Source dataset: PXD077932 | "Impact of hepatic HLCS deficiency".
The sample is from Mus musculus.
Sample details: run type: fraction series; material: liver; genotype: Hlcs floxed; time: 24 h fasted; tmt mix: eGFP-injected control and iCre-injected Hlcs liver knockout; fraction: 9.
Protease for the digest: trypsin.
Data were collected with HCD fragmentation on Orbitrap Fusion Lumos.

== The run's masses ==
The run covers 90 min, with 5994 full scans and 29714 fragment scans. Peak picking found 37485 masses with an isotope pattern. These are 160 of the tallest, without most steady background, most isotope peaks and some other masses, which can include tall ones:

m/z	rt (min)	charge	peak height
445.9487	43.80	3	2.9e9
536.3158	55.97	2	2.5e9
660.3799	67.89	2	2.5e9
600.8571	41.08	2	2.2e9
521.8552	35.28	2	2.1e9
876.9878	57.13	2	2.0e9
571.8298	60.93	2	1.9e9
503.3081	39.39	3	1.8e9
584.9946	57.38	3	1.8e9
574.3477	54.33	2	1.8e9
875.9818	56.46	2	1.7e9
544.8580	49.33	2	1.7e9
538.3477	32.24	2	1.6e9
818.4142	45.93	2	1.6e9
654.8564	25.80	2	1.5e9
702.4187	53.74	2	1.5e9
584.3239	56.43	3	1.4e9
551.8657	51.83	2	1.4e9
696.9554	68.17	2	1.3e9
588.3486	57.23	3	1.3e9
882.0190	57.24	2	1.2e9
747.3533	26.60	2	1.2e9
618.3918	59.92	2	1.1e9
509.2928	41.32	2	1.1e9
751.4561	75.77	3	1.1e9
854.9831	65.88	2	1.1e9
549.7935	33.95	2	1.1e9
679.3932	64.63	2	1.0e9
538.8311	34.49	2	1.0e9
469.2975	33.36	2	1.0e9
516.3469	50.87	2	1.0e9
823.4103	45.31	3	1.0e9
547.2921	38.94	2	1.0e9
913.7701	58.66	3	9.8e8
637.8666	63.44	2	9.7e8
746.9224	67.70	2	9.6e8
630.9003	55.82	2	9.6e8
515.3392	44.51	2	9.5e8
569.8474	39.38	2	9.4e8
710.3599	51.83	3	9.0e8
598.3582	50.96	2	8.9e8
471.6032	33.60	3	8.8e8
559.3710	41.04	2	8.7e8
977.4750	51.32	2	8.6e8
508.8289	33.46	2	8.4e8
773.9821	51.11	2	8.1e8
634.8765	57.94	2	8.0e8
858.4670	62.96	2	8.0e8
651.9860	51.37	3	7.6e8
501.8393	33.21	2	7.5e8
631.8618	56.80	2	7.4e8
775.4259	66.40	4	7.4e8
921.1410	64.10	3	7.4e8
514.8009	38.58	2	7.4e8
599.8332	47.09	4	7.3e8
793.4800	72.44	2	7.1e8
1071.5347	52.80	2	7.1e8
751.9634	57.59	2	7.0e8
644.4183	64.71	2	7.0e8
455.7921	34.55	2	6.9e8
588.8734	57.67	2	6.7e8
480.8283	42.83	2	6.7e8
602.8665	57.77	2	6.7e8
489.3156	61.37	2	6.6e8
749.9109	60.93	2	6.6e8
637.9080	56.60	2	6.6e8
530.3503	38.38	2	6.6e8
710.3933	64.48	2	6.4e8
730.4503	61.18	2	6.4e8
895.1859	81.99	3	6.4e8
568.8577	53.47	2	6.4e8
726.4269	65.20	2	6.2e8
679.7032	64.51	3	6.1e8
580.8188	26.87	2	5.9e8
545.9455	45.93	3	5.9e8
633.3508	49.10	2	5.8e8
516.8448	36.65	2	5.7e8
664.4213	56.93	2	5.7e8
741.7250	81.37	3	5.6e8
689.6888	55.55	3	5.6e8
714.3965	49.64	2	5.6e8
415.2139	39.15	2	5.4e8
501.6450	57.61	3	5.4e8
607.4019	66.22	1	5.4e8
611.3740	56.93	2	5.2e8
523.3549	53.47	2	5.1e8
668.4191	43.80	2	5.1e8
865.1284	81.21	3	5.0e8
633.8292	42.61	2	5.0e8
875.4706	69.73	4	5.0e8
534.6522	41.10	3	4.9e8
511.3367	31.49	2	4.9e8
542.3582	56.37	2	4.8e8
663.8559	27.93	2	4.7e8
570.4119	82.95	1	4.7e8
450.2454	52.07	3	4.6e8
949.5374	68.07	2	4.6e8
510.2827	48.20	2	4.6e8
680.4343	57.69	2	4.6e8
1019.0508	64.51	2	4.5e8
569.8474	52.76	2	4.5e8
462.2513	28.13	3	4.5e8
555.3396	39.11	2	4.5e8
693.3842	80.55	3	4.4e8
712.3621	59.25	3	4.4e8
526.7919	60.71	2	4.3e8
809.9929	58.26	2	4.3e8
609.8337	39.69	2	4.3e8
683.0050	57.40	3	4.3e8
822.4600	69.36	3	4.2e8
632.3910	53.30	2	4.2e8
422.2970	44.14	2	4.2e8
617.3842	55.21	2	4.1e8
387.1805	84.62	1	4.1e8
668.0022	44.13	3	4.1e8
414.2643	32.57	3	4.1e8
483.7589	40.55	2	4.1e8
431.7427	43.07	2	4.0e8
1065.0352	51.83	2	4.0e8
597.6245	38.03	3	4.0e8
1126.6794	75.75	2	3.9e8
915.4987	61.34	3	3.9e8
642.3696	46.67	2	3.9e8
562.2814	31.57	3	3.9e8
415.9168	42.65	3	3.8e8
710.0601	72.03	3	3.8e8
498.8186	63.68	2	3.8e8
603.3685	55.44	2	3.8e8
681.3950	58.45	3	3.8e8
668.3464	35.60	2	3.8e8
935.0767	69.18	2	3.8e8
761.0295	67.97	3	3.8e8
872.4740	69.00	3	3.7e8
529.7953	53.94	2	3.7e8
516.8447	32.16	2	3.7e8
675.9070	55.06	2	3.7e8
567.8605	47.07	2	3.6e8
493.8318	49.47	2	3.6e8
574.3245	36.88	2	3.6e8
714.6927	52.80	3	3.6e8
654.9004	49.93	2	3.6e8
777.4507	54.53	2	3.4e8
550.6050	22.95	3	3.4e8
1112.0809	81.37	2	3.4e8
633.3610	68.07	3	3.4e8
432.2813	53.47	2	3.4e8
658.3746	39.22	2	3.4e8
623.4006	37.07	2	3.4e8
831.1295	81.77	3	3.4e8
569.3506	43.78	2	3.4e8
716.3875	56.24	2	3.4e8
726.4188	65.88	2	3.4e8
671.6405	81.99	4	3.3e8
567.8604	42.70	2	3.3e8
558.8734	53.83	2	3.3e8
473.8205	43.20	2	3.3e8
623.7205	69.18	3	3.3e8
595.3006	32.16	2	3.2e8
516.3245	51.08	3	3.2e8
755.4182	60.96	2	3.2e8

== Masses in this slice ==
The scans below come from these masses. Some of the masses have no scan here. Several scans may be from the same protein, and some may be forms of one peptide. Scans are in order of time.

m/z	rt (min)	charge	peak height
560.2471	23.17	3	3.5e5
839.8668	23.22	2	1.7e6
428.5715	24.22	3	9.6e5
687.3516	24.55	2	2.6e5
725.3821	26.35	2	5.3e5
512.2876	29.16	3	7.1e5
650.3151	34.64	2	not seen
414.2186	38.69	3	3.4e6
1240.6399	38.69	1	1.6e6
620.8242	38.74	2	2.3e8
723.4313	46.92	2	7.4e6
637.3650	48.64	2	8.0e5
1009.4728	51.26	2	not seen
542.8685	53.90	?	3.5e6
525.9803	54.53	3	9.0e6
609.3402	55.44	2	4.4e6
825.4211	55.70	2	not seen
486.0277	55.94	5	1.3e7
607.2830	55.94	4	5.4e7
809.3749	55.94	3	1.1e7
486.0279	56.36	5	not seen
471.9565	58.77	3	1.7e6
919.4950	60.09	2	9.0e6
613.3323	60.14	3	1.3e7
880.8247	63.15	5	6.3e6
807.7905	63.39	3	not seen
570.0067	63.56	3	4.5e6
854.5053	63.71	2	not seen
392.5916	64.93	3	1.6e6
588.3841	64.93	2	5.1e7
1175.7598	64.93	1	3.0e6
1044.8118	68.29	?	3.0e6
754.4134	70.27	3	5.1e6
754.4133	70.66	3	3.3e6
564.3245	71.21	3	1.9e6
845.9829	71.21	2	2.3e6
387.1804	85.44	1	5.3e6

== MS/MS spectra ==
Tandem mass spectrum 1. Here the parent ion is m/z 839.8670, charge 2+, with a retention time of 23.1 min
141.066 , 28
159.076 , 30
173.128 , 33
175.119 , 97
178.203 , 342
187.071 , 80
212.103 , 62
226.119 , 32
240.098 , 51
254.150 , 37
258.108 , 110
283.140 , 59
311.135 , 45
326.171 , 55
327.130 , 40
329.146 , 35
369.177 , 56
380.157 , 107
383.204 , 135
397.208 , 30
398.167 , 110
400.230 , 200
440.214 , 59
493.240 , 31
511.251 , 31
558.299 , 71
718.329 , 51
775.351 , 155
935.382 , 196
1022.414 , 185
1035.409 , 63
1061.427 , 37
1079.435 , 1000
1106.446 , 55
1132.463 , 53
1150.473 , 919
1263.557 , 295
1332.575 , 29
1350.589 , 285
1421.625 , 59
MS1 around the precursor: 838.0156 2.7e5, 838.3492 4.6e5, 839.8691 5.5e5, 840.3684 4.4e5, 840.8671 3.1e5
Identified fragments:
175.119 → y1
400.230 → y3
558.299 → y5
718.329 → y6
775.351 → y7
935.382 → y8
1022.414 → y9
1079.435 → y10
1150.473 → y11
1263.557 → y12
1350.589 → y13
1421.625 → y14
187.071 → b2
258.108 → b3
329.146 → b4
383.204 → y3-17
1061.427 → y10-18
1132.463 → y11-18
1332.575 → y13-18
240.098 → b3-18
311.135 → b4-18
398.167 → b5-18
511.251 → b6-18
159.076 → a2
226.119 → int. PQ
Best match: EGAASLAGSC[+57.0215]GC[+57.0215]GTPQR - 0.99
Source protein: Formylglycine-generating enzyme (Sumf1, Q8R0F3)

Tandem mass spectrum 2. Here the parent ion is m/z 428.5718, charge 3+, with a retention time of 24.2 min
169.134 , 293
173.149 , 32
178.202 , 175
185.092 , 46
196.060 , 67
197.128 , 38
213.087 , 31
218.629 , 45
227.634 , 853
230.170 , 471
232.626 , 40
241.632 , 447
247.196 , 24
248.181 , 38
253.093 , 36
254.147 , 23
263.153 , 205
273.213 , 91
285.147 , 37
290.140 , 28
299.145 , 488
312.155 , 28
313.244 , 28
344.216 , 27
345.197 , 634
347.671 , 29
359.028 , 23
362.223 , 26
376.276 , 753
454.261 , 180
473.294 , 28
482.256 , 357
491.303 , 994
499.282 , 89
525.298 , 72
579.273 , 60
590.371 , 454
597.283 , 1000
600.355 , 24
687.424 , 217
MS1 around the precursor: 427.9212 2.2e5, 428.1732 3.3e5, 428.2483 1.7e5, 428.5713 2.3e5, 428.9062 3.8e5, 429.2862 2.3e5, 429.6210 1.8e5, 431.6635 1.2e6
Identified fragments:
376.276 → y1
491.303 → y2
590.371 → y3
687.424 → y4
344.216 → y4(2+)
345.197 → b1
482.256 → b2
241.632 → b2(2+)
597.283 → b3
299.145 → b3(2+)
347.671 → b4(2+)
473.294 → y2-18
232.626 → b2-18(2+)
579.273 → b3-18
290.140 → b3-18(2+)
454.261 → a2
169.134 → int. PV-28
185.092 → int. DP-28
197.128 → int. PV
213.087 → int. DP
253.093 → int. HD
312.155 → int. DPV
230.170 → tag ion
Best match: [+229.1629]-DHDPVDK[+229.1629] - 0.99
Source protein: Heterogeneous nuclear ribonucleoproteins A2/B1 (Hnrnpa2b1, O88569)

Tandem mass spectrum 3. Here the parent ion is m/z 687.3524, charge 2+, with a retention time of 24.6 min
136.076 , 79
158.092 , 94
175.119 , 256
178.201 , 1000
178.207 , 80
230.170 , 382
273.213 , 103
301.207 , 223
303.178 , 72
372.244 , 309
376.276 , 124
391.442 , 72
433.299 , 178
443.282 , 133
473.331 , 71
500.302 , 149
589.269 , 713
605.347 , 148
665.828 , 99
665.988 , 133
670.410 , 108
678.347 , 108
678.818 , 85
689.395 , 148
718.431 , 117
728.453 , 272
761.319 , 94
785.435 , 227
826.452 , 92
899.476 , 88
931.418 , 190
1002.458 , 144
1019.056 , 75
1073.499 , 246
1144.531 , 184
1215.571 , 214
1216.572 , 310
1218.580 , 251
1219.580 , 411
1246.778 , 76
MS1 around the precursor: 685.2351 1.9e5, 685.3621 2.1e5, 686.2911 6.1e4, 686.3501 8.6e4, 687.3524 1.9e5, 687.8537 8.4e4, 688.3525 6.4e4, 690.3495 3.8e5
Identified fragments:
175.119 → y1
589.269 → y7
761.319 → y9
931.418 → y11
1002.458 → y12
1073.499 → y13
301.207 → b1
372.244 → b2
443.282 → b3
500.302 → b4
670.410 → b6
785.435 → b7
899.476 → b9
158.092 → y1-17
273.213 → a1
678.347 → precursor-18(2+)
230.170 → tag ion
Best match: [+229.1629]-AAAGLGDGGGGGER - 0.99
Source protein: RUN and FYVE domain-containing protein 1 (Rufy1, Q8BIJ7)

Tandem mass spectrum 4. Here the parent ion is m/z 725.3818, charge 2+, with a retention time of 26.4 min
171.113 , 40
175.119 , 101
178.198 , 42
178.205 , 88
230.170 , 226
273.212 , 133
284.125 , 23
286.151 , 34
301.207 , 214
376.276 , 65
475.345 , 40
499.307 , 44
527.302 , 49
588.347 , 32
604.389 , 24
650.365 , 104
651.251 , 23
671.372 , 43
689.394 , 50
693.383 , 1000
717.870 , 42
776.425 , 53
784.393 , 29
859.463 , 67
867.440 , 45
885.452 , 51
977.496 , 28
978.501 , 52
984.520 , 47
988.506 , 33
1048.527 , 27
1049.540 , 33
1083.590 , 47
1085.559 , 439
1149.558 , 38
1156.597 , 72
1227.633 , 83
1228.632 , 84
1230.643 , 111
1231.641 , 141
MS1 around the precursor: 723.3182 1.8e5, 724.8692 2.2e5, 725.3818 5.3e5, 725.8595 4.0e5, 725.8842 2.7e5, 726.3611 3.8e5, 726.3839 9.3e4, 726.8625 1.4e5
Identified fragments:
175.119 → y1
588.347 → y5
689.394 → y6
776.425 → y7
1149.558 → y10
301.207 → b1
527.302 → b3
1048.527 → b8
286.151 → y2-17
859.463 → y8-64
988.506 → y9-64
1085.559 → y10-64
885.452 → b7-64
984.520 → b8-64
1083.590 → b9-64
273.212 → a1
499.307 → a3
693.383 → precursor-64(2+)
230.170 → tag ion
Best match: [+229.1629]-APEM[+15.9949]STSVVQR - 0.99
Source protein: Formin-binding protein 4 (Fnbp4, Q6ZQ03)

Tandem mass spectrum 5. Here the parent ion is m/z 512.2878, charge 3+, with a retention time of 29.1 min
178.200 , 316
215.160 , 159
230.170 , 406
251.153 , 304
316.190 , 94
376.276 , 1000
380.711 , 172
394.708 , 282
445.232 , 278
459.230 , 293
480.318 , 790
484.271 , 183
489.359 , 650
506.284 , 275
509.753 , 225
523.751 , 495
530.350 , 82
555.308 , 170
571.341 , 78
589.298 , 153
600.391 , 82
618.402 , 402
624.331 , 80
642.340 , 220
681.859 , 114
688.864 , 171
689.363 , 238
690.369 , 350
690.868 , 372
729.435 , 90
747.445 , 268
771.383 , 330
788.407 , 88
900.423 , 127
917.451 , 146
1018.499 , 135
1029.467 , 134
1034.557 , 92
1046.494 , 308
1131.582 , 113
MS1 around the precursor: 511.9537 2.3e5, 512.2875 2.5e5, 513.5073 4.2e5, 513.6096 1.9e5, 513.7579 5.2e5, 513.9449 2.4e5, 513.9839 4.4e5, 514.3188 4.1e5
Identified fragments:
376.276 → y1
489.359 → y2
618.402 → y3
747.445 → y4
1034.557 → y7
251.153 → b2(2+)
788.407 → b5
394.708 → b5(2+)
917.451 → b6
459.230 → b6(2+)
1046.494 → b7
523.751 → b7(2+)
600.391 → y3-18
729.435 → y4-18
1131.582 → y8-18
484.271 → b2-17
555.308 → b3-17
642.340 → b4-17
771.383 → b5-17
900.423 → b6-17
1029.467 → b7-17
1018.499 → a7
506.284 → precursor-18(3+)
230.170 → tag ion
Best match: [+229.1629]-RDASEEELK[+229.1629] - 0.99
Source protein: DnaJ homolog subfamily C member 21 (Dnajc21, E9Q8D0)

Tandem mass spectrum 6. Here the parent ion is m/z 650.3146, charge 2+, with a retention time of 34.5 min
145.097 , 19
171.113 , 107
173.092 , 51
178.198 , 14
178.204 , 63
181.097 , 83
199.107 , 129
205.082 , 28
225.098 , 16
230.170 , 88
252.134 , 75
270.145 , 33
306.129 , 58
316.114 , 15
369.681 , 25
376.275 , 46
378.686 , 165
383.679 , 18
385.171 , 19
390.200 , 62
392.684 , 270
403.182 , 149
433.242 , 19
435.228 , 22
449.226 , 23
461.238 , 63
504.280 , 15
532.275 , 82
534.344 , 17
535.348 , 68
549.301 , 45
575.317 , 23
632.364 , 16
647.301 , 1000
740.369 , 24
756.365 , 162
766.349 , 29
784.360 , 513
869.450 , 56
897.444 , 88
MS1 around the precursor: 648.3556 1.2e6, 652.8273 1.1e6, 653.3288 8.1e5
Identified fragments:
205.082 → y2
306.129 → y3
403.182 → y4
390.200 → b1
461.238 → b2
532.275 → b3
647.301 → b4
784.360 → b5
392.684 → b5(2+)
897.444 → b6
449.226 → b6(2+)
385.171 → y4-18
766.349 → b5-18
383.679 → b5-18(2+)
433.242 → a2
504.280 → a3
756.365 → a5
869.450 → a6
145.097 → int. TA-28
171.113 → int. PT-28
173.092 → int. TA
181.097 → int. PT-18
199.107 → int. PT
252.134 → int. PTA-18
270.145 → int. PTA
230.170 → tag ion
Best match: [+229.1629]-C[+57.0215]AADHLPTAD - 0.99
Source protein: Formylglycine-generating enzyme (Sumf1, Q8R0F3)

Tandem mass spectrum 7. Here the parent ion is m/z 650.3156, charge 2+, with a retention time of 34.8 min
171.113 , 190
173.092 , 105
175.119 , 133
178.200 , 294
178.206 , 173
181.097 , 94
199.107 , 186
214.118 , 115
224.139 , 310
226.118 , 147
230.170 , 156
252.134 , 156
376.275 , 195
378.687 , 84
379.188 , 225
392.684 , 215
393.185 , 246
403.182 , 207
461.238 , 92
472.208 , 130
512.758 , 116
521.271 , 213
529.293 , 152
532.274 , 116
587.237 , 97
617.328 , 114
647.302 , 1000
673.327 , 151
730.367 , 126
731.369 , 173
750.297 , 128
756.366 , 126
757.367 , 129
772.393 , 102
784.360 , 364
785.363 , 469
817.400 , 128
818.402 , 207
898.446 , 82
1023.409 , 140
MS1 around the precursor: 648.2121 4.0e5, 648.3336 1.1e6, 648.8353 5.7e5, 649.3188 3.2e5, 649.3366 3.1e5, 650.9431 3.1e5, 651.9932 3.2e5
The same precursor as scan 6 and at about the same time. The peaks in common include that scan's b2, b3, b4, b5, b5(2+) and y4.
Identified fragments:
403.182 → y4
461.238 → b2
532.274 → b3
647.302 → b4
784.360 → b5
392.684 → b5(2+)
756.366 → a5
230.170 → tag ion
Best match: [+229.1629]-C[+57.0215]AADHLPTAD - 0.95
Source protein: Formylglycine-generating enzyme (Sumf1, Q8R0F3)

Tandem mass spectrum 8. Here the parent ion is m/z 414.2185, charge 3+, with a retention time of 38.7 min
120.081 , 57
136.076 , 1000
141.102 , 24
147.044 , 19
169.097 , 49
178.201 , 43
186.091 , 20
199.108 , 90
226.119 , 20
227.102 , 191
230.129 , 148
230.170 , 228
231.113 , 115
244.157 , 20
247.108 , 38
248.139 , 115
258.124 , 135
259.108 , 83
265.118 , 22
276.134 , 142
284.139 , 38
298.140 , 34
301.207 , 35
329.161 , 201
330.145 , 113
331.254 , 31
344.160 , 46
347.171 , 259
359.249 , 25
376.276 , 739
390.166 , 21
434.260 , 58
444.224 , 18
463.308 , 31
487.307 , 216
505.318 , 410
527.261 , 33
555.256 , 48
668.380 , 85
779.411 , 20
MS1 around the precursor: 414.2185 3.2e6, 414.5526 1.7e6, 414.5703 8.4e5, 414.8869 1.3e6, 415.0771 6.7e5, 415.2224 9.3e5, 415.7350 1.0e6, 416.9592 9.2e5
Identified fragments:
376.276 → y1
505.318 → y2
668.380 → y3
276.134 → b2
347.171 → b3
444.224 → b4
359.249 → y1-17
487.307 → y2-18
244.157 → y2-18(2+)
779.411 → y4-18
258.124 → b2-18
259.108 → b2-17
329.161 → b3-18
330.145 → b3-17
555.256 → b5-18
248.139 → a2
141.102 → int. AP-28
169.097 → int. AP
199.108 → int. PE-28
227.102 → int. PE
298.140 → int. APE
390.166 → int. PEY
120.081 → imm. F
136.076 → imm. Y
230.170 → tag ion
Best match: QFAPEYEK[+229.1629] - 0.99
Source protein: Protein disulfide-isomerase A4 (Pdia4, P08003)

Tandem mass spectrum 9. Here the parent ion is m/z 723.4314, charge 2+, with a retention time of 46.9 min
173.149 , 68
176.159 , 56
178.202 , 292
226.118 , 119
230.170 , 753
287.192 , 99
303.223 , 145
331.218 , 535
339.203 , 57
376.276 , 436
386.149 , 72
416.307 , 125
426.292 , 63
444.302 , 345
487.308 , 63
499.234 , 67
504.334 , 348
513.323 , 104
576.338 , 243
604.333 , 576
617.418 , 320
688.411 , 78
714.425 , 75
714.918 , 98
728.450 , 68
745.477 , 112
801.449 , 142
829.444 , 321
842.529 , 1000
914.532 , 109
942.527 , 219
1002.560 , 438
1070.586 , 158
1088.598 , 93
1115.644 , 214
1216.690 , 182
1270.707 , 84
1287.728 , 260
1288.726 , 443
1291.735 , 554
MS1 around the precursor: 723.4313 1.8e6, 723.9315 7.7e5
Identified fragments:
376.276 → y1
504.334 → y2
617.418 → y3
745.477 → y4
842.529 → y5
1002.560 → y6
1115.644 → y7
331.218 → b1
444.302 → b2
604.333 → b3
829.444 → b5
942.527 → b6
1070.586 → b7
487.308 → y2-17
728.450 → y4-17
426.292 → b2-18
303.223 → a1
416.307 → a2
576.338 → a3
801.449 → a5
914.532 → a6
714.425 → precursor-18(2+)
714.918 → precursor-17(2+)
226.118 → int. PQ
339.203 → int. PQL
386.149 → int. C[+57.0215]PQ
499.234 → int. IC[+57.0215]PQ
230.170 → tag ion
Best match: [+229.1629]-TIC[+57.0215]PQLQK[+229.1629] - 0.99
Source protein: D-glutamate cyclase, mitochondrial (Dglucy, Q8BH86)

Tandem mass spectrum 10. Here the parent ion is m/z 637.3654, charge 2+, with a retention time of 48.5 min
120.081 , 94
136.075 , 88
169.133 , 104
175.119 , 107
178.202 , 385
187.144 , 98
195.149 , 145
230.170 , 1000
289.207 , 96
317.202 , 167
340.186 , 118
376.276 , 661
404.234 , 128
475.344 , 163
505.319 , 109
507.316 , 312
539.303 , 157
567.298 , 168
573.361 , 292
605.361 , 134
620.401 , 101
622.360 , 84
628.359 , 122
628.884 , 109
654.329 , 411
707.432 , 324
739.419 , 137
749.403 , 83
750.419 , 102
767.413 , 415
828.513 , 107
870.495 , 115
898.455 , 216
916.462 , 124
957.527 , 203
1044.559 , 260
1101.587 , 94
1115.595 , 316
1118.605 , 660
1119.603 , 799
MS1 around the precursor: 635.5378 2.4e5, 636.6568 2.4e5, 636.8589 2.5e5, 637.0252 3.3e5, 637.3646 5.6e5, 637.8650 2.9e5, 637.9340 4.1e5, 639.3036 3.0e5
Identified fragments:
376.276 → y1
507.316 → y2
620.401 → y3
707.432 → y4
870.495 → y5
957.527 → y6
317.202 → b1
404.234 → b2
567.298 → b3
654.329 → b4
767.413 → b5
898.455 → b6
749.403 → b5-18
289.207 → a1
539.303 → a3
739.419 → a5
628.359 → precursor-18(2+)
136.075 → imm. Y
230.170 → tag ion
Best match: [+229.1629]-SSYSLMK[+229.1629] - 0.99
Source protein: Macrophage mannose receptor 1 (Mrc1, Q61830)

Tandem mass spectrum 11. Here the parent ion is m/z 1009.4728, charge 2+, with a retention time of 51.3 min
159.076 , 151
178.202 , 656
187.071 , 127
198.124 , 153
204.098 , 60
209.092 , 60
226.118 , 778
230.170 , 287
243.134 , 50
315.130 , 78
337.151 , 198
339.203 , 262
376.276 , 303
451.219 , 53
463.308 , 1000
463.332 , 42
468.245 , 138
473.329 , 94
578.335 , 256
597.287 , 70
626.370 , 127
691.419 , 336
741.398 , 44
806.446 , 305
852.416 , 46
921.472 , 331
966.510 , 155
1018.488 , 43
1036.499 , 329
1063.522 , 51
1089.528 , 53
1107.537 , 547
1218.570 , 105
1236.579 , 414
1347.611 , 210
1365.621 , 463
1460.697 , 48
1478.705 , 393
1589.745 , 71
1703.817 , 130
Identified fragments:
376.276 → y1
463.308 → y2
578.335 → y3
691.419 → y4
806.446 → y5
921.472 → y6
1036.499 → y7
1107.537 → y8
1236.579 → y9
1365.621 → y10
1478.705 → y11
1703.817 → y13
852.416 → y13(2+)
187.071 → b2
315.130 → b3
1018.488 → y7-18
1089.528 → y8-18
1218.570 → y9-18
1347.611 → y10-18
1460.697 → y11-18
1589.745 → y12-17
159.076 → a2
198.124 → int. QP-28
226.118 → int. QP
243.134 → int. LE
339.203 → int. PQL
468.245 → int. PQLE
597.287 → int. PQLEE
230.170 → tag ion
Best match: DAQPQLEEADDDLDSK[+229.1629] - 0.99
Source protein: Rho GDP-dissociation inhibitor 2 (Arhgdib, Q61599)

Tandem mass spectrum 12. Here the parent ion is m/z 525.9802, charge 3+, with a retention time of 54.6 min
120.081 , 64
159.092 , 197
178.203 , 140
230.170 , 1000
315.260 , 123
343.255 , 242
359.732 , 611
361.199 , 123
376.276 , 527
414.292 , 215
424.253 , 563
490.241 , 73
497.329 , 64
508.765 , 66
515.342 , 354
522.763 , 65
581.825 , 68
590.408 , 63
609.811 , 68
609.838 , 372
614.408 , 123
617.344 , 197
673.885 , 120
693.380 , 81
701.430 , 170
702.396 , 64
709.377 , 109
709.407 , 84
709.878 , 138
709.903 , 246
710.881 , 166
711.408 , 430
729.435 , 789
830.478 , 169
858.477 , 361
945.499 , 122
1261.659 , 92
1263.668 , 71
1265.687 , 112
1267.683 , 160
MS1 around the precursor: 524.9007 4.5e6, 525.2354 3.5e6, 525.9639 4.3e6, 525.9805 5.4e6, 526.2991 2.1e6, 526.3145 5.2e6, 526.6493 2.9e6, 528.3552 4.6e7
Identified fragments:
376.276 → y1
359.732 → y3(2+)
424.253 → y4(2+)
581.825 → y7(2+)
617.344 → y8(2+)
343.255 → b1
414.292 → b2
515.342 → b3
614.408 → b4
729.435 → b5
858.477 → b6
701.430 → y3-17
830.478 → y4-17
945.499 → y5-17
497.329 → b3-18
315.260 → a1
159.092 → imm. W
230.170 → tag ion
Best match: [+229.1629]-LATVDEWRK[+229.1629] - 0.99
Source protein: N-acylneuraminate cytidylyltransferase (Cmas, Q99KK2)

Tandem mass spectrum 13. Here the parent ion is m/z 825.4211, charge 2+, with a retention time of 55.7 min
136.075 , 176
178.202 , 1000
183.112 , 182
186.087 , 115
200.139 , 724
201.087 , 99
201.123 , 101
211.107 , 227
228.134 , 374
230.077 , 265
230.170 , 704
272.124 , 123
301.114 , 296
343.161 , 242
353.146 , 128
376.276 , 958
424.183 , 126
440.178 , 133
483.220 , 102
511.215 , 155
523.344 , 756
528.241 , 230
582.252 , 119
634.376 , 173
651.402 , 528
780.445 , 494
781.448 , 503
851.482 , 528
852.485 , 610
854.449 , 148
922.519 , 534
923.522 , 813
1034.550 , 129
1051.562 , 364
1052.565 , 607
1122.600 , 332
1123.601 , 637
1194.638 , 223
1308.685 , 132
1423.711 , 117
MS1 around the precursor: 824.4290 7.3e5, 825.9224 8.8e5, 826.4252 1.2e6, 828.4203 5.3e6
Identified fragments:
376.276 → y1
523.344 → y2
651.402 → y3
780.445 → y4
851.482 → y5
922.519 → y6
1051.562 → y7
1122.600 → y8
228.134 → b2
343.161 → b3
528.241 → b5
634.376 → y3-17
211.107 → b2-17
440.178 → b4-17
511.215 → b5-17
582.252 → b6-17
200.139 → a2
186.087 → int. NA
201.087 → int. AE
230.077 → int. DN
272.124 → int. AAE
301.114 → int. DNA
230.170 → tag ion
781.448 → y4 isotope
Best match: NLDNAAEAAEQFK[+229.1629] - 0.99
Source protein: DnaJ homolog subfamily C member 21 (Dnajc21, E9Q8D0)

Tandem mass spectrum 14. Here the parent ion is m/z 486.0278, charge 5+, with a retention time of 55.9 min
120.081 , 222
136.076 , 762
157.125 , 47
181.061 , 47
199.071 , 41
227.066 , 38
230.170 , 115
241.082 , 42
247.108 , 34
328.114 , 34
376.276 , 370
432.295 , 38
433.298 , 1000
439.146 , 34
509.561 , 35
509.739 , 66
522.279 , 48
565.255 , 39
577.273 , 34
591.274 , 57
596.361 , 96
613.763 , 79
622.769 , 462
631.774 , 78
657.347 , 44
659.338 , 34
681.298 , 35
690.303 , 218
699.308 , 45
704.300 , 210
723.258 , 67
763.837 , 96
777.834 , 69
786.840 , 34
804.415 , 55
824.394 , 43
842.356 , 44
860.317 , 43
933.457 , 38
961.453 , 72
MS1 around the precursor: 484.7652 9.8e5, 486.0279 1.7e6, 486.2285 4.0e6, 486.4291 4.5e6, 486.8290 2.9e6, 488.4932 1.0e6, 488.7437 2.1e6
Identified fragments:
376.276 → y1
433.298 → y2
596.361 → y3
631.774 → b10(2+)
786.840 → b12(2+)
227.066 → b2-18
328.114 → b3-18
723.258 → b6-18
860.317 → b7-18
565.255 → b9-18(2+)
622.769 → b10-18(2+)
704.300 → b11-18(2+)
777.834 → b12-18(2+)
842.356 → b13-18(2+)
522.279 → int. HLRD
120.081 → imm. F
136.076 → imm. Y
230.170 → tag ion
Best match: EDTEEHHLRDYFEEYGK[+229.1629] - 0.90
Source protein: Heterogeneous nuclear ribonucleoproteins A2/B1 (Hnrnpa2b1, O88569)

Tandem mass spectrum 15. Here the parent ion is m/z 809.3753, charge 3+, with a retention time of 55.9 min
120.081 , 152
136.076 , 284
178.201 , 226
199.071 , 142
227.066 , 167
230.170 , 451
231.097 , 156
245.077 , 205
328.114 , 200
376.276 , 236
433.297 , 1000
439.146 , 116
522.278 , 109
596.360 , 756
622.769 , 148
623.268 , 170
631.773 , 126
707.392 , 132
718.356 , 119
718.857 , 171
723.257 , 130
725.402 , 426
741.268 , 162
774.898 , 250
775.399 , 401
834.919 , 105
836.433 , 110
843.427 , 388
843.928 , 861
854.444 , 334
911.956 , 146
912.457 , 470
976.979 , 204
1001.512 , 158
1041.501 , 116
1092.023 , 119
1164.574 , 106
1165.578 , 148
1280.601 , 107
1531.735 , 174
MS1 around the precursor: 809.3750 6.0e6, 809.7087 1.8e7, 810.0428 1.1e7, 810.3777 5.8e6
The same neutral mass as scan 14, at another charge and at about the same time. The peaks in common include scan 14's b10(2+), y1, y2 and y3.
Identified fragments:
376.276 → y1
433.297 → y2
596.360 → y3
725.402 → y4
854.444 → y5
1001.512 → y6
1164.574 → y7
718.356 → y9(2+)
774.898 → y10(2+)
843.427 → y11(2+)
911.956 → y12(2+)
245.077 → b2
741.268 → b6
631.773 → b10(2+)
707.392 → y4-18
836.433 → y5-18
834.919 → y11-17(2+)
227.066 → b2-18
328.114 → b3-18
723.257 → b6-18
622.769 → b10-18(2+)
231.097 → int. TE
522.278 → int. HLRD
120.081 → imm. F
136.076 → imm. Y
230.170 → tag ion
623.268 → b10-18(2+) isotope
718.857 → y9(2+) isotope
775.399 → y10(2+) isotope
1165.578 → y7 isotope
Best match: EDTEEHHLRDYFEEYGK[+229.1629] - 0.99
Source protein: Heterogeneous nuclear ribonucleoproteins A2/B1 (Hnrnpa2b1, O88569)

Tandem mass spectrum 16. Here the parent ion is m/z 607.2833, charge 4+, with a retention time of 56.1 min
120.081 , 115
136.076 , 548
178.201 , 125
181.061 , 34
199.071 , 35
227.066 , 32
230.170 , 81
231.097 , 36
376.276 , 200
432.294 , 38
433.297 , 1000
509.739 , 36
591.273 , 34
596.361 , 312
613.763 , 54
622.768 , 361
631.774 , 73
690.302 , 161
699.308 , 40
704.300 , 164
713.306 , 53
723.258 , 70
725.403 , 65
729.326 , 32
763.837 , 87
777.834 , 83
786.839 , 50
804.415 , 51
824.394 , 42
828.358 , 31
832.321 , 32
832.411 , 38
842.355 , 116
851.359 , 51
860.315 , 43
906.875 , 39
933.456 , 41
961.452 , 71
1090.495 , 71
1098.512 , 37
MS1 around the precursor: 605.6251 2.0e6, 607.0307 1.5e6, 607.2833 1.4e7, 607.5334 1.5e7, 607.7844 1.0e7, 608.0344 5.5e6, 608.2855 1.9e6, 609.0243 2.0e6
Same neutral mass as scan 15, in a different charge state and at about the same time. The peaks in common include that scan's b10(2+), y1, y2, y3 and y4.
Identified fragments:
376.276 → y1
433.297 → y2
596.361 → y3
725.403 → y4
631.774 → b10(2+)
713.306 → b11(2+)
786.839 → b12(2+)
851.359 → b13(2+)
227.066 → b2-18
723.258 → b6-18
860.315 → b7-18
622.768 → b10-18(2+)
704.300 → b11-18(2+)
777.834 → b12-18(2+)
842.355 → b13-18(2+)
906.875 → b14-18(2+)
231.097 → int. TE
120.081 → imm. F
136.076 → imm. Y
230.170 → tag ion
Best match: EDTEEHHLRDYFEEYGK[+229.1629] - 0.90
Source protein: Heterogeneous nuclear ribonucleoproteins A2/B1 (Hnrnpa2b1, O88569)

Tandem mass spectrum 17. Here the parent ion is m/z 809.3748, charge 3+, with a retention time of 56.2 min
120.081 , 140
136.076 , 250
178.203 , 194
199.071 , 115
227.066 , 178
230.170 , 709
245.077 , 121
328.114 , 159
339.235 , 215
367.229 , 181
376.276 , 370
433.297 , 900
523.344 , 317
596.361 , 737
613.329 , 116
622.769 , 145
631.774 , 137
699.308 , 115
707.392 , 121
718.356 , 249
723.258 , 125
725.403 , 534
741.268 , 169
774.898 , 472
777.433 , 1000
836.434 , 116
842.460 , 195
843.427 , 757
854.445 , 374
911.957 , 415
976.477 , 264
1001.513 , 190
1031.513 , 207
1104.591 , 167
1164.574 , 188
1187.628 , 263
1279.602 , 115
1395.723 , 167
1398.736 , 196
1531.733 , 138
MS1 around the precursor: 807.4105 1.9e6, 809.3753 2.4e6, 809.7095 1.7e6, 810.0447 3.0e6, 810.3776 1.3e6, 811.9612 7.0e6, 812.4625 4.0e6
Same neutral mass as scan 14, at another charge and at about the same time. Recurring here: scan 14's b10(2+), y1, y2 and y3.
Identified fragments:
376.276 → y1
433.297 → y2
596.361 → y3
725.403 → y4
854.445 → y5
1001.513 → y6
1164.574 → y7
1279.602 → y8
718.356 → y9(2+)
774.898 → y10(2+)
843.427 → y11(2+)
911.957 → y12(2+)
976.477 → y13(2+)
245.077 → b2
741.268 → b6
631.774 → b10(2+)
707.392 → y4-18
836.434 → y5-18
227.066 → b2-18
328.114 → b3-18
723.258 → b6-18
622.769 → b10-18(2+)
120.081 → imm. F
136.076 → imm. Y
230.170 → tag ion
Best match: EDTEEHHLRDYFEEYGK[+229.1629] - 0.99
Source protein: Heterogeneous nuclear ribonucleoproteins A2/B1 (Hnrnpa2b1, O88569)

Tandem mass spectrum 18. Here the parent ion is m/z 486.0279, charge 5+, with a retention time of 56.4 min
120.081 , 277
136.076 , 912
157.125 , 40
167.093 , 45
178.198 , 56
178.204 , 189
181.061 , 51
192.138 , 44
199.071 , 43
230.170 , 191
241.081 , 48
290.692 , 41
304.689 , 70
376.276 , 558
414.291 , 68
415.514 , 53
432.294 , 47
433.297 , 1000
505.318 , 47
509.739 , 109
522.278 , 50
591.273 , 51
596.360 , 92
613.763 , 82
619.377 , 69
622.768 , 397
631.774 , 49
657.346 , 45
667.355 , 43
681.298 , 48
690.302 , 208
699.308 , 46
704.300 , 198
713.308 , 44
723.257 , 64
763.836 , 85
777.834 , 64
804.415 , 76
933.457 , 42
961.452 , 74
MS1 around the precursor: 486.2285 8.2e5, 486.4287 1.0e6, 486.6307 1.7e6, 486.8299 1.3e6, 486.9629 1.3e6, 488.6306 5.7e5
The same precursor as scan 14 and at about the same time. Recurring here: that scan's b10(2+), y1, y2 and y3.
Identified fragments:
376.276 → y1
433.297 → y2
596.360 → y3
631.774 → b10(2+)
713.308 → b11(2+)
723.257 → b6-18
622.768 → b10-18(2+)
704.300 → b11-18(2+)
777.834 → b12-18(2+)
522.278 → int. HLRD
120.081 → imm. F
136.076 → imm. Y
230.170 → tag ion
Best match: EDTEEHHLRDYFEEYGK[+229.1629] - 0.90
Source protein: Heterogeneous nuclear ribonucleoproteins A2/B1 (Hnrnpa2b1, O88569)

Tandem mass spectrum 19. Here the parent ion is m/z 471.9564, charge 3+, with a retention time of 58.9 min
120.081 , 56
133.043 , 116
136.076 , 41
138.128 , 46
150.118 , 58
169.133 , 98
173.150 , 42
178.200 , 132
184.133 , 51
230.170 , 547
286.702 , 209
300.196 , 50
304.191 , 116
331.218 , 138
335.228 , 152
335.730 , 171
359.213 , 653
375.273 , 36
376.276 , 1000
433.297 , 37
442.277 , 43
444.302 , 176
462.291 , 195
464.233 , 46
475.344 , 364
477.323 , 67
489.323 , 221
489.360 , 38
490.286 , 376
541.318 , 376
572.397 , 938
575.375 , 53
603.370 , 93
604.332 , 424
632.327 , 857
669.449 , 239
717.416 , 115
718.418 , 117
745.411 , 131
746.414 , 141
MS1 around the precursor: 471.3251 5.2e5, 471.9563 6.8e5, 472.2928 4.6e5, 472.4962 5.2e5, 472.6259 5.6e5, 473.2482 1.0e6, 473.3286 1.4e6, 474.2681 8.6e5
Identified fragments:
376.276 → y1
475.344 → y2
572.397 → y3
286.702 → y3(2+)
669.449 → y4
335.228 → y4(2+)
359.213 → b1
632.327 → b3
745.411 → b4
331.218 → a1
444.302 → a2
604.332 → a3
717.416 → a4
133.043 → imm. C(cam)
230.170 → tag ion
Best match: [+229.1629]-ELC[+57.0215]LPPVK[+229.1629] - 0.99
Source protein: Iron-sulfur cluster assembly enzyme ISCU (Iscu, Q9D7P6)

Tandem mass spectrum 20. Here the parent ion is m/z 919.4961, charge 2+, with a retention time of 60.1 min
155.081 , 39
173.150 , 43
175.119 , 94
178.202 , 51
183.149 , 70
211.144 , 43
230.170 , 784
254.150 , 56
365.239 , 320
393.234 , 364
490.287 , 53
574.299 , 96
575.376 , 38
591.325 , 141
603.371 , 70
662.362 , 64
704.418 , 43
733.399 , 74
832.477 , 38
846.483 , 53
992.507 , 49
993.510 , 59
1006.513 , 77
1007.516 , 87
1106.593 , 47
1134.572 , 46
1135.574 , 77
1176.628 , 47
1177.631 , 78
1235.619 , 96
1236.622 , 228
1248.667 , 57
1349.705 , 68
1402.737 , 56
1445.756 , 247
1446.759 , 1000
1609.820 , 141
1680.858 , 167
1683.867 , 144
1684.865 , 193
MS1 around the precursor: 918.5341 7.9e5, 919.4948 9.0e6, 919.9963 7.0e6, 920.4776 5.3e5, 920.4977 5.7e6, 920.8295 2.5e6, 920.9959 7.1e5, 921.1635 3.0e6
Identified fragments:
175.119 → y1
591.325 → y5
662.362 → y6
733.399 → y7
846.483 → y8
1006.513 → y9
1134.572 → y10
1235.619 → y11
1445.756 → y13
393.234 → b1
490.287 → b2
603.371 → b3
704.418 → b4
832.477 → b5
992.507 → b6
1176.628 → b8
574.299 → y5-17
365.239 → a1
575.376 → a3
254.150 → int. PGV
230.170 → tag ion
993.510 → b6 isotope
1007.516 → y9 isotope
Best match: [+229.1629]-YPITQC[+57.0215]LAAPGVYR - 0.99
Source protein: Acyl-coenzyme A synthetase ACSM1, mitochondrial (Acsm1, Q91VA0)

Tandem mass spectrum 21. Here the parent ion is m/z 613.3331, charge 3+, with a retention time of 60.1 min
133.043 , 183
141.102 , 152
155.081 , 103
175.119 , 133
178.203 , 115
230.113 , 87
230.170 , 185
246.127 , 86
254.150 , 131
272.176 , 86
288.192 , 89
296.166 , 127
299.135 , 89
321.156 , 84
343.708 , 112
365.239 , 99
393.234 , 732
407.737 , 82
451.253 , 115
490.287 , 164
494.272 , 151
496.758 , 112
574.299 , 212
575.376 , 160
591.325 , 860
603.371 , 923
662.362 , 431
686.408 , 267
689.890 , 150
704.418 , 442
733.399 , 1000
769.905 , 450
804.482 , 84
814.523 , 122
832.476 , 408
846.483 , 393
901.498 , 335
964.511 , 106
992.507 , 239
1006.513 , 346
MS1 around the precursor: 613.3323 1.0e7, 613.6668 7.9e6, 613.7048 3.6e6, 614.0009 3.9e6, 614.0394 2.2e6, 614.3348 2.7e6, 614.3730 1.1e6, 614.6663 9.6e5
The same neutral mass as scan 20, in a different charge state and at about the same time. The peaks in common include that scan's b5, b6, y1, y5, y6, y7, y8 and y9.
Identified fragments:
175.119 → y1
494.272 → y4
591.325 → y5
296.166 → y5(2+)
662.362 → y6
733.399 → y7
846.483 → y8
1006.513 → y9
393.234 → b1
490.287 → b2
603.371 → b3
704.418 → b4
832.476 → b5
992.507 → b6
321.156 → y2-17
574.299 → y5-17
686.408 → b4-18
365.239 → a1
575.376 → a3
804.482 → a5
964.511 → a6
155.081 → int. PG
230.113 → int. TQ
254.150 → int. PGV
133.043 → imm. C(cam)
230.170 → tag ion
Best match: [+229.1629]-YPITQC[+57.0215]LAAPGVYR - 0.99
Source protein: Acyl-coenzyme A synthetase ACSM1, mitochondrial (Acsm1, Q91VA0)

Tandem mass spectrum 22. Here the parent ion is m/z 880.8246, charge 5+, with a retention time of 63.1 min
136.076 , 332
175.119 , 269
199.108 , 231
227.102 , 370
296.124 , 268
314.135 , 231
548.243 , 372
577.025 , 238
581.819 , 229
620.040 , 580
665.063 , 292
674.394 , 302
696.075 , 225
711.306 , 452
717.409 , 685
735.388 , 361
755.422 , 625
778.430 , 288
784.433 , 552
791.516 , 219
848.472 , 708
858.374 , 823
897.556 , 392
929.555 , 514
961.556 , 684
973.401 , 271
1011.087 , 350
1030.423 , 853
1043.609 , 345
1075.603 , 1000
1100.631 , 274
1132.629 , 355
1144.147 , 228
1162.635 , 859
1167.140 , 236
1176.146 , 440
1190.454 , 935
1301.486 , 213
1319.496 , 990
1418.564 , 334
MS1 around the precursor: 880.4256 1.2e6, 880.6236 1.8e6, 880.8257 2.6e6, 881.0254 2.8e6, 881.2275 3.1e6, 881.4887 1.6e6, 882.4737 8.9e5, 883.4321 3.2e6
Identified fragments:
175.119 → y1
548.243 → y5
711.306 → y6
858.374 → y7
973.401 → y8
1030.423 → y9
1190.454 → y10
1319.496 → y11
1418.564 → y12
791.516 → b10(2+)
577.025 → b11(3+)
929.555 → b12(2+)
620.040 → b12(3+)
1011.087 → b13(2+)
674.394 → b13(3+)
1075.603 → b14(2+)
717.409 → b14(3+)
1132.629 → b15(2+)
755.422 → b15(3+)
1176.146 → b16(2+)
784.433 → b16(3+)
1301.486 → y11-18
1167.140 → b16-18(2+)
199.108 → int. PT
227.102 → int. PE
296.124 → int. SPE-18
314.135 → int. SPE
136.076 → imm. Y
Best match: [+229.1629]-IK[+229.1629]PTRPLGLFM[+15.9949]EYENSPESTSEVEC[+57.0215]GDFYNSGDR as its M+1 isotope - 0.90
Source protein: Acyl-coenzyme A synthetase ACSM1, mitochondrial (Acsm1, Q91VA0)

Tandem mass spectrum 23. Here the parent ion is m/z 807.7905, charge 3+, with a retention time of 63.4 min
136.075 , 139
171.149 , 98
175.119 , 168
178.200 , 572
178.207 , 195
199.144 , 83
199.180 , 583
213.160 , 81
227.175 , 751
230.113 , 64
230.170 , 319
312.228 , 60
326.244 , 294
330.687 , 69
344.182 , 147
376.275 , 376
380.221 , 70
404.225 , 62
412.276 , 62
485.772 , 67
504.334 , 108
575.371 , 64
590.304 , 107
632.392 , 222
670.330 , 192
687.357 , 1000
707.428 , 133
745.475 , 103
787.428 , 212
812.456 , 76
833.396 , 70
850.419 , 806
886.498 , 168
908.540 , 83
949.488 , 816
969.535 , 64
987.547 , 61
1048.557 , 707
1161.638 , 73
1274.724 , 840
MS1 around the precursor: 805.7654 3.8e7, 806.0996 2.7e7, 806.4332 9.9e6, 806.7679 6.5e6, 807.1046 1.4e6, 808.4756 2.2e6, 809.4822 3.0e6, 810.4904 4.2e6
Identified fragments:
376.275 → y1
504.334 → y2
575.371 → y3
632.392 → y4
745.475 → y5
908.540 → y6
787.428 → b5
886.498 → b6
987.547 → b7
969.535 → b7-18
136.075 → imm. Y
230.170 → tag ion
Best match: [+229.1629]-HTGYVVTQLDGLYLGAQK[+229.1629] - 0.99
Source protein: Phospholipase B-like 1 (Plbd1, Q8VCI0)

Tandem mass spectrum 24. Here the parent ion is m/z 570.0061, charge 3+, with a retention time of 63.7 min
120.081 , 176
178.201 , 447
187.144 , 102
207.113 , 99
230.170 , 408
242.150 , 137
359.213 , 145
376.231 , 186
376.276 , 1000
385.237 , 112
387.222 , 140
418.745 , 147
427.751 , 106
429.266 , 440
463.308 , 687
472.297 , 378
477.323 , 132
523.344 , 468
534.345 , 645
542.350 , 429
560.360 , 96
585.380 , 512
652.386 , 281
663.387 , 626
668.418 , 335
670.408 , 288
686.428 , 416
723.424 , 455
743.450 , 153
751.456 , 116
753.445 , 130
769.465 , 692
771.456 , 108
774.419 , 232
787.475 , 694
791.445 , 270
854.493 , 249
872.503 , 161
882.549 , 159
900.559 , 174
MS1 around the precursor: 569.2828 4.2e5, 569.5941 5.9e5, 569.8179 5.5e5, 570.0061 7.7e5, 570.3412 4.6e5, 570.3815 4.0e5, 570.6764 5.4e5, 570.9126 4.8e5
Identified fragments:
376.276 → y1
523.344 → y2
652.386 → y3
723.424 → y4
429.266 → b2
542.350 → b3
670.408 → b4
771.456 → b5
872.503 → b6
753.445 → b5-18
854.493 → b6-18
387.222 → int. TTLA
120.081 → imm. F
230.170 → tag ion
Best match: [+229.1629]-AQLQTTLAEFK[+229.1629] - 0.99
Source protein: C-type lectin domain family 4 member G (Clec4g, Q8BNX1)

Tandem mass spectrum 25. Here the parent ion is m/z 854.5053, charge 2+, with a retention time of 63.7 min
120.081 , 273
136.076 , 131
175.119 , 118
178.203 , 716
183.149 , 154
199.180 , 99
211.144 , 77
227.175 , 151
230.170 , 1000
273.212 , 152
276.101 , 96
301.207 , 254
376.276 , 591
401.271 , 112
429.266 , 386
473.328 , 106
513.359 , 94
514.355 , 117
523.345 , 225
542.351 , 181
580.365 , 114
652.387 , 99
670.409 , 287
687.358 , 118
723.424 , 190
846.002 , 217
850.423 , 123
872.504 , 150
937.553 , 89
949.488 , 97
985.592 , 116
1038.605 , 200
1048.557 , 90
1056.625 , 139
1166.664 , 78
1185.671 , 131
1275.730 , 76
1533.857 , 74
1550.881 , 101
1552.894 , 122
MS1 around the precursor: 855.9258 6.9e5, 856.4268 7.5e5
Same neutral mass as scan 24, in a different charge state and at about the same time. Recurring here: that scan's b2, b3, b4, b6, y1, y2, y3 and y4.
Identified fragments:
376.276 → y1
523.345 → y2
652.387 → y3
723.424 → y4
937.553 → y6
1038.605 → y7
1166.664 → y8
301.207 → b1
429.266 → b2
542.351 → b3
670.409 → b4
872.504 → b6
985.592 → b7
1056.625 → b8
1185.671 → b9
273.212 → a1
401.271 → a2
514.355 → a3
120.081 → imm. F
230.170 → tag ion
Best match: [+229.1629]-AQLQTTLAEFK[+229.1629] - 0.99
Source protein: C-type lectin domain family 4 member G (Clec4g, Q8BNX1)

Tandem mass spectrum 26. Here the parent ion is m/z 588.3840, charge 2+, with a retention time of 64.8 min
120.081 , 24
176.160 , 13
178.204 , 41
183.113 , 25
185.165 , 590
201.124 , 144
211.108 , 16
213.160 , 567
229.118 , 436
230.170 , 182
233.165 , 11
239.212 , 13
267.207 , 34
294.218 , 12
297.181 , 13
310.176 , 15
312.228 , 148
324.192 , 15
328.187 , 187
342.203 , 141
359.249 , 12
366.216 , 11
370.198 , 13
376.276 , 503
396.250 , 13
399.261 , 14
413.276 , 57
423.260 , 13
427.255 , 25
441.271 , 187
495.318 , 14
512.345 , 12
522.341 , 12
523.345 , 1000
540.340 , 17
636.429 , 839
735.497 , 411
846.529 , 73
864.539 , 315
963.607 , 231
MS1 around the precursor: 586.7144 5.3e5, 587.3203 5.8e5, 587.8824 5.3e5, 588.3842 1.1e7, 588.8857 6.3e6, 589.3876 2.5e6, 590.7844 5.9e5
Identified fragments:
376.276 → y1
523.345 → y2
636.429 → y3
735.497 → y4
864.539 → y5
963.607 → y6
213.160 → b2
312.228 → b3
441.271 → b4
540.340 → b5
359.249 → y1-17
846.529 → y5-18
294.218 → b3-18
423.260 → b4-18
185.165 → a2
413.276 → a4
512.345 → a5
201.124 → int. VE-28
211.108 → int. VE-18
229.118 → int. VE
310.176 → int. VEV-18
324.192 → int. IVE-18
328.187 → int. VEV
342.203 → int. IVE
120.081 → imm. F
230.170 → tag ion
Best match: VIVEVLFK[+229.1629] - 0.99
Source protein: Acyl-coenzyme A synthetase ACSM1, mitochondrial (Acsm1, Q91VA0)

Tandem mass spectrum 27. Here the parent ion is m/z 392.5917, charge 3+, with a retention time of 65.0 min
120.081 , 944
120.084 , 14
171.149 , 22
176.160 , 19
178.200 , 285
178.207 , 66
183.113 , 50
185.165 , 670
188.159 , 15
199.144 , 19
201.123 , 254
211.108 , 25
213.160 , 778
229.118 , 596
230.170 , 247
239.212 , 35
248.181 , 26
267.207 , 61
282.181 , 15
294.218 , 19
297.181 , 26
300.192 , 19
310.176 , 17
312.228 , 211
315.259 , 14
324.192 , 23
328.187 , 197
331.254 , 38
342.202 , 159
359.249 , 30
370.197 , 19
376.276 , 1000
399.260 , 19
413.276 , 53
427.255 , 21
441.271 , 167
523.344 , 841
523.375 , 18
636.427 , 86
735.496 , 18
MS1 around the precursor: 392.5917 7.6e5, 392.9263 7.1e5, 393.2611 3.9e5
Same neutral mass as scan 26, in a different charge state and at about the same time. Recurring here: that scan's b2, b3, b4, y1, y2, y3 and y4.
Identified fragments:
376.276 → y1
523.344 → y2
636.427 → y3
735.496 → y4
213.160 → b2
312.228 → b3
441.271 → b4
359.249 → y1-17
294.218 → b3-18
185.165 → a2
413.276 → a4
201.123 → int. VE-28
211.108 → int. VE-18
229.118 → int. VE
310.176 → int. VEV-18
324.192 → int. IVE-18
328.187 → int. VEV
342.202 → int. IVE
120.081 → imm. F
230.170 → tag ion
Best match: VIVEVLFK[+229.1629] - 0.99
Source protein: Acyl-coenzyme A synthetase ACSM1, mitochondrial (Acsm1, Q91VA0)

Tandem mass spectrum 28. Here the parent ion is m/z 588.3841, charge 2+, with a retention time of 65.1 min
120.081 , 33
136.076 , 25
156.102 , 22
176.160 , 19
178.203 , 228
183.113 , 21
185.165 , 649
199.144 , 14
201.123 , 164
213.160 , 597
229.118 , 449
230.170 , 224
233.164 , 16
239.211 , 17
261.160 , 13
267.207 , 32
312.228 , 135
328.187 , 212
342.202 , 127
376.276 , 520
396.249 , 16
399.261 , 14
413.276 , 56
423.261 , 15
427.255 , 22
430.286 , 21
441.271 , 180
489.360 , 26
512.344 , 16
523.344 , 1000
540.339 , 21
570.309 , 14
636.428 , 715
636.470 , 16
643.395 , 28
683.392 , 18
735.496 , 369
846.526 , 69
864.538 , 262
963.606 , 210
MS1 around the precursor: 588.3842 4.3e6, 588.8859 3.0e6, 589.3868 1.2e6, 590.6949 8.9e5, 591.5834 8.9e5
The same precursor as scan 26 and at about the same time. The peaks in common include scan 26's b4, b5, y1, y2, y3, y4, y5 and y6.
Identified fragments:
376.276 → y1
523.344 → y2
636.428 → y3
735.496 → y4
864.538 → y5
963.606 → y6
213.160 → b2
312.228 → b3
441.271 → b4
540.339 → b5
846.526 → y5-18
423.261 → b4-18
185.165 → a2
413.276 → a4
512.344 → a5
201.123 → int. VE-28
229.118 → int. VE
233.164 → int. LF-28
261.160 → int. LF
328.187 → int. VEV
342.202 → int. IVE
120.081 → imm. F
230.170 → tag ion
Best match: VIVEVLFK[+229.1629] - 0.99
Source protein: Acyl-coenzyme A synthetase ACSM1, mitochondrial (Acsm1, Q91VA0)

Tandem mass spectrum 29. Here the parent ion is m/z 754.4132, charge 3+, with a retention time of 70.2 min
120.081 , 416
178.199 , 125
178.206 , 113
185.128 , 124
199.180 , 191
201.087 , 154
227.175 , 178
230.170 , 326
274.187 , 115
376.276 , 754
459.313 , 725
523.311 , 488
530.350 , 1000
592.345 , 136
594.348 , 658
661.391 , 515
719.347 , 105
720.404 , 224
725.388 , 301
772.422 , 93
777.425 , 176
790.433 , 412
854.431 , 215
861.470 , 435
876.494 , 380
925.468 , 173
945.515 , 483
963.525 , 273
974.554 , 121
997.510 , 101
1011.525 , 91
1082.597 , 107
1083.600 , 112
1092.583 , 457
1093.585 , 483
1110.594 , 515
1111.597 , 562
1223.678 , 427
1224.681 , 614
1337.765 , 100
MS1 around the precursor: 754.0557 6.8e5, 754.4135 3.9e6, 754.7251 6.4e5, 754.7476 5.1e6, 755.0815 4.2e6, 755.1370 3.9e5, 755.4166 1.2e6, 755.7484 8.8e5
Identified fragments:
376.276 → y1
523.311 → y2
594.348 → y3
725.388 → y4
854.431 → y5
925.468 → y6
227.175 → b2
592.345 → b5
720.404 → b6
777.425 → b7
876.494 → b8
963.525 → b9
1110.594 → b10
1223.678 → b11
459.313 → y2-64
530.350 → y3-64
661.391 → y4-64
790.433 → y5-64
861.470 → y6-64
974.554 → y7-64
945.515 → b9-18
1092.583 → b10-18
199.180 → a2
1082.597 → a10
185.128 → int. LA
201.087 → int. AE
120.081 → imm. F
230.170 → tag ion
1083.600 → a10 isotope
1093.585 → b10-18 isotope
1111.597 → b10 isotope
1224.681 → b11 isotope
Best match: LLVEHQGVSFLLAEMAM[+15.9949]K[+229.1629] - 0.99
Source protein: Medium-chain specific acyl-CoA dehydrogenase, mitochondrial (Acadm, P45952)

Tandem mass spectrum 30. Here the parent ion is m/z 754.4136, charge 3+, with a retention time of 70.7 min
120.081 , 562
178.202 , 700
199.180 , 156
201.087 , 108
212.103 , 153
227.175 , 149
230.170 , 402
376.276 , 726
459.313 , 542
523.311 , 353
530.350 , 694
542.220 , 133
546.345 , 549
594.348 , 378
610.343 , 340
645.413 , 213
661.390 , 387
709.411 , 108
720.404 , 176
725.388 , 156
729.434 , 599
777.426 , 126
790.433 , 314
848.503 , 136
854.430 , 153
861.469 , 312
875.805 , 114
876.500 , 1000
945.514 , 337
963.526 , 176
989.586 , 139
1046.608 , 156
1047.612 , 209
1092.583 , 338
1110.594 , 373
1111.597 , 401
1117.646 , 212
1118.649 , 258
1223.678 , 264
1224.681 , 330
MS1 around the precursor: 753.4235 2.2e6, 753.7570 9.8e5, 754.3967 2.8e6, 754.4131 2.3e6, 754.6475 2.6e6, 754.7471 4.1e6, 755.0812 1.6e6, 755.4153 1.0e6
Same precursor as scan 29. The peaks in common include scan 29's b9, b10, b11, y1, y2, y3, y4 and y5.
Identified fragments:
376.276 → y1
523.311 → y2
594.348 → y3
725.388 → y4
854.430 → y5
227.175 → b2
720.404 → b6
777.426 → b7
876.500 → b8
963.526 → b9
1110.594 → b10
1223.678 → b11
459.313 → y2-64
530.350 → y3-64
661.390 → y4-64
790.433 → y5-64
861.469 → y6-64
945.514 → b9-18
1092.583 → b10-18
199.180 → a2
848.503 → a8
201.087 → int. AE
120.081 → imm. F
230.170 → tag ion
1111.597 → b10 isotope
1224.681 → b11 isotope
Best match: LLVEHQGVSFLLAEMAM[+15.9949]K[+229.1629] - 0.99
Source protein: Medium-chain specific acyl-CoA dehydrogenase, mitochondrial (Acadm, P45952)

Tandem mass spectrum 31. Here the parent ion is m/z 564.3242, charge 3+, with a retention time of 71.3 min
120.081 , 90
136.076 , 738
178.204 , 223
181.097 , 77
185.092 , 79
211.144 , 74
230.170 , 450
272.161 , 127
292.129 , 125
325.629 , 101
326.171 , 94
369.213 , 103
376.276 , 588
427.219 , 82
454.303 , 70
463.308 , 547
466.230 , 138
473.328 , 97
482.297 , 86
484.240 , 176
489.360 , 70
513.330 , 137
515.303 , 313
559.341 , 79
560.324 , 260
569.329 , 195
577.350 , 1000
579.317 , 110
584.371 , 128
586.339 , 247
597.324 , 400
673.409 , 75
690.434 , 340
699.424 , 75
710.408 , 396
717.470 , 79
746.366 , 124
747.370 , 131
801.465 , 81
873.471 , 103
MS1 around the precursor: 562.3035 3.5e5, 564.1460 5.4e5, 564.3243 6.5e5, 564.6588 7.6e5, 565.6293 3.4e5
Identified fragments:
376.276 → y1
463.308 → y2
577.350 → y3
690.434 → y4
326.171 → b3
427.219 → b4
484.240 → b5
597.324 → b6
710.408 → b7
873.471 → b8
559.341 → y3-18
560.324 → y3-17
673.409 → y4-17
801.465 → y5-17
466.230 → b5-18
579.317 → b6-18
185.092 → a2
569.329 → a6
211.144 → int. PL
272.161 → int. LTG
292.129 → int. YQ
369.213 → int. PLTG
482.297 → int. PLTGI
136.076 → imm. Y
230.170 → tag ion
Best match: DPLTGILYQINSK[+229.1629] - 0.99
Source protein: Macrophage mannose receptor 1 (Mrc1, Q61830)

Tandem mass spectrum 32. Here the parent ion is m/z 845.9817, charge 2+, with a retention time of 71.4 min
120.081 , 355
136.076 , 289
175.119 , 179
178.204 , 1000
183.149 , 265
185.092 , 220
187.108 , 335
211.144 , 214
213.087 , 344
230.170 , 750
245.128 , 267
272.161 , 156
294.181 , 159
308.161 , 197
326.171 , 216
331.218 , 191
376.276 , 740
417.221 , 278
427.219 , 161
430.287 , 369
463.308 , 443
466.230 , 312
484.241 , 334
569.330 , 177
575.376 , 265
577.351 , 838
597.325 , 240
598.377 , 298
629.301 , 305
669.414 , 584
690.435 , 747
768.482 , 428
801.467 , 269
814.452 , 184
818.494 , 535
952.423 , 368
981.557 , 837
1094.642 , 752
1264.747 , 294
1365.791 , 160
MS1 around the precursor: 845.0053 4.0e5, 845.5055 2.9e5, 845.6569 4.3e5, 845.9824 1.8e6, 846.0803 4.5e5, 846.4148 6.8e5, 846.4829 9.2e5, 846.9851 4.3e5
Same neutral mass as scan 31, at another charge and at about the same time. The peaks in common include scan 31's b3, b4, b5, b6, y1, y2, y3 and y4.
Identified fragments:
376.276 → y1
463.308 → y2
577.351 → y3
690.435 → y4
818.494 → y5
981.557 → y6
1094.642 → y7
1264.747 → y9
1365.791 → y10
213.087 → b2
326.171 → b3
427.219 → b4
484.241 → b5
597.325 → b6
801.467 → y5-17
308.161 → b3-18
466.230 → b5-18
185.092 → a2
569.330 → a6
183.149 → int. PL-28
211.144 → int. PL
272.161 → int. LTG
136.076 → imm. Y
230.170 → tag ion
Best match: DPLTGILYQINSK[+229.1629] - 0.99
Source protein: Macrophage mannose receptor 1 (Mrc1, Q61830)

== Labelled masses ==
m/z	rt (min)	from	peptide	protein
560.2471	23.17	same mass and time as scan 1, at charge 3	EGAASLAGSC[+57.0215]GC[+57.0215]GTPQR	Sumf1
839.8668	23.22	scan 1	EGAASLAGSC[+57.0215]GC[+57.0215]GTPQR	Sumf1
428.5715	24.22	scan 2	[+229.1629]-DHDPVDK[+229.1629]	Hnrnpa2b1
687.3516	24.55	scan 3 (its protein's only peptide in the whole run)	[+229.1629]-AAAGLGDGGGGGER	Rufy1 (rests on one peptide)
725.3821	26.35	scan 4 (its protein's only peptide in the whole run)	[+229.1629]-APEM[+15.9949]STSVVQR	Fnbp4 (rests on one peptide)
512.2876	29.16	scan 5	[+229.1629]-RDASEEELK[+229.1629]	Dnajc21
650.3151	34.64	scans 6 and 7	[+229.1629]-C[+57.0215]AADHLPTAD	Sumf1
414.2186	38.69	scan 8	QFAPEYEK[+229.1629]	Pdia4
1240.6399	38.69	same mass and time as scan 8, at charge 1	QFAPEYEK[+229.1629]	Pdia4
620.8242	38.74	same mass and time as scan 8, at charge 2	QFAPEYEK[+229.1629]	Pdia4
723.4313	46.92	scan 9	[+229.1629]-TIC[+57.0215]PQLQK[+229.1629]	Dglucy
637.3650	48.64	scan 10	[+229.1629]-SSYSLMK[+229.1629]	Mrc1
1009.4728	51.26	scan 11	DAQPQLEEADDDLDSK[+229.1629]	Arhgdib
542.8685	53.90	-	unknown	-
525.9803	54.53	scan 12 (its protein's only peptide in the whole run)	[+229.1629]-LATVDEWRK[+229.1629]	Cmas (rests on one peptide)
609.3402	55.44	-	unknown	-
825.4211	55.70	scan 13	NLDNAAEAAEQFK[+229.1629]	Dnajc21
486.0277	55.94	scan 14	EDTEEHHLRDYFEEYGK[+229.1629]	Hnrnpa2b1
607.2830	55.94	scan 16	EDTEEHHLRDYFEEYGK[+229.1629]	Hnrnpa2b1
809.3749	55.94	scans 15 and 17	EDTEEHHLRDYFEEYGK[+229.1629]	Hnrnpa2b1
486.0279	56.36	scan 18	EDTEEHHLRDYFEEYGK[+229.1629]	Hnrnpa2b1
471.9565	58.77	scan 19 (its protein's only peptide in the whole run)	[+229.1629]-ELC[+57.0215]LPPVK[+229.1629]	Iscu (rests on one peptide)
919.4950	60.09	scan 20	[+229.1629]-YPITQC[+57.0215]LAAPGVYR	Acsm1
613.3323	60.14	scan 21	[+229.1629]-YPITQC[+57.0215]LAAPGVYR	Acsm1
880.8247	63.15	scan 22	[+229.1629]-IK[+229.1629]PTRPLGLFM[+15.9949]EYENSPESTSEVEC[+57.0215]GDFYNSGDR as its M+1 isotope	Acsm1
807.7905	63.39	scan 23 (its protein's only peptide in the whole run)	[+229.1629]-HTGYVVTQLDGLYLGAQK[+229.1629]	Plbd1 (rests on one peptide)
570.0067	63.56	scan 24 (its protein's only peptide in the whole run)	[+229.1629]-AQLQTTLAEFK[+229.1629]	Clec4g (rests on one peptide)
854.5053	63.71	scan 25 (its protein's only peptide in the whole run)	[+229.1629]-AQLQTTLAEFK[+229.1629]	Clec4g (rests on one peptide)
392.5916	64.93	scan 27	VIVEVLFK[+229.1629]	Acsm1
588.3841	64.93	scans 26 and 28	VIVEVLFK[+229.1629]	Acsm1
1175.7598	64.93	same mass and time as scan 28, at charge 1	VIVEVLFK[+229.1629]	Acsm1
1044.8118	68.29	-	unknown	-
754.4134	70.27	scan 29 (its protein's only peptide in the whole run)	LLVEHQGVSFLLAEMAM[+15.9949]K[+229.1629]	Acadm (rests on one peptide)
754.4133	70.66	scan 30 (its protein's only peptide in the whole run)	LLVEHQGVSFLLAEMAM[+15.9949]K[+229.1629]	Acadm (rests on one peptide)
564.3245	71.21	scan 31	DPLTGILYQINSK[+229.1629]	Mrc1
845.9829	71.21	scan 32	DPLTGILYQINSK[+229.1629]	Mrc1
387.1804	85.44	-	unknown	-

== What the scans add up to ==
- Scans 1, 6 and 7: 2 peptides of Formylglycine-generating enzyme (Sumf1, Q8R0F3). These scans cover residues 39-55 and 363-372 of its 372 residues.
- Scans 2, 14, 15, 16, 17 and 18: 2 peptides of Heterogeneous nuclear ribonucleoproteins A2/B1 (Hnrnpa2b1, O88569). These scans cover residues 121-137 and 162-168 of its 353 residues.
- Scans 5 and 13: 2 peptides of DnaJ homolog subfamily C member 21 (Dnajc21, E9Q8D0). These scans cover residues 12-20 and 35-47 of its 531 residues.
- Scans 10, 31 and 32: 2 peptides of Macrophage mannose receptor 1 (Mrc1, Q61830). These scans cover residues 223-235 and 1104-1110 of its 1456 residues.
- Scans 20, 21, 22, 26, 27 and 28: 3 peptides of Acyl-coenzyme A synthetase ACSM1, mitochondrial (Acsm1, Q91VA0). These scans cover residues 297-318 and 416-449 of its 573 residues.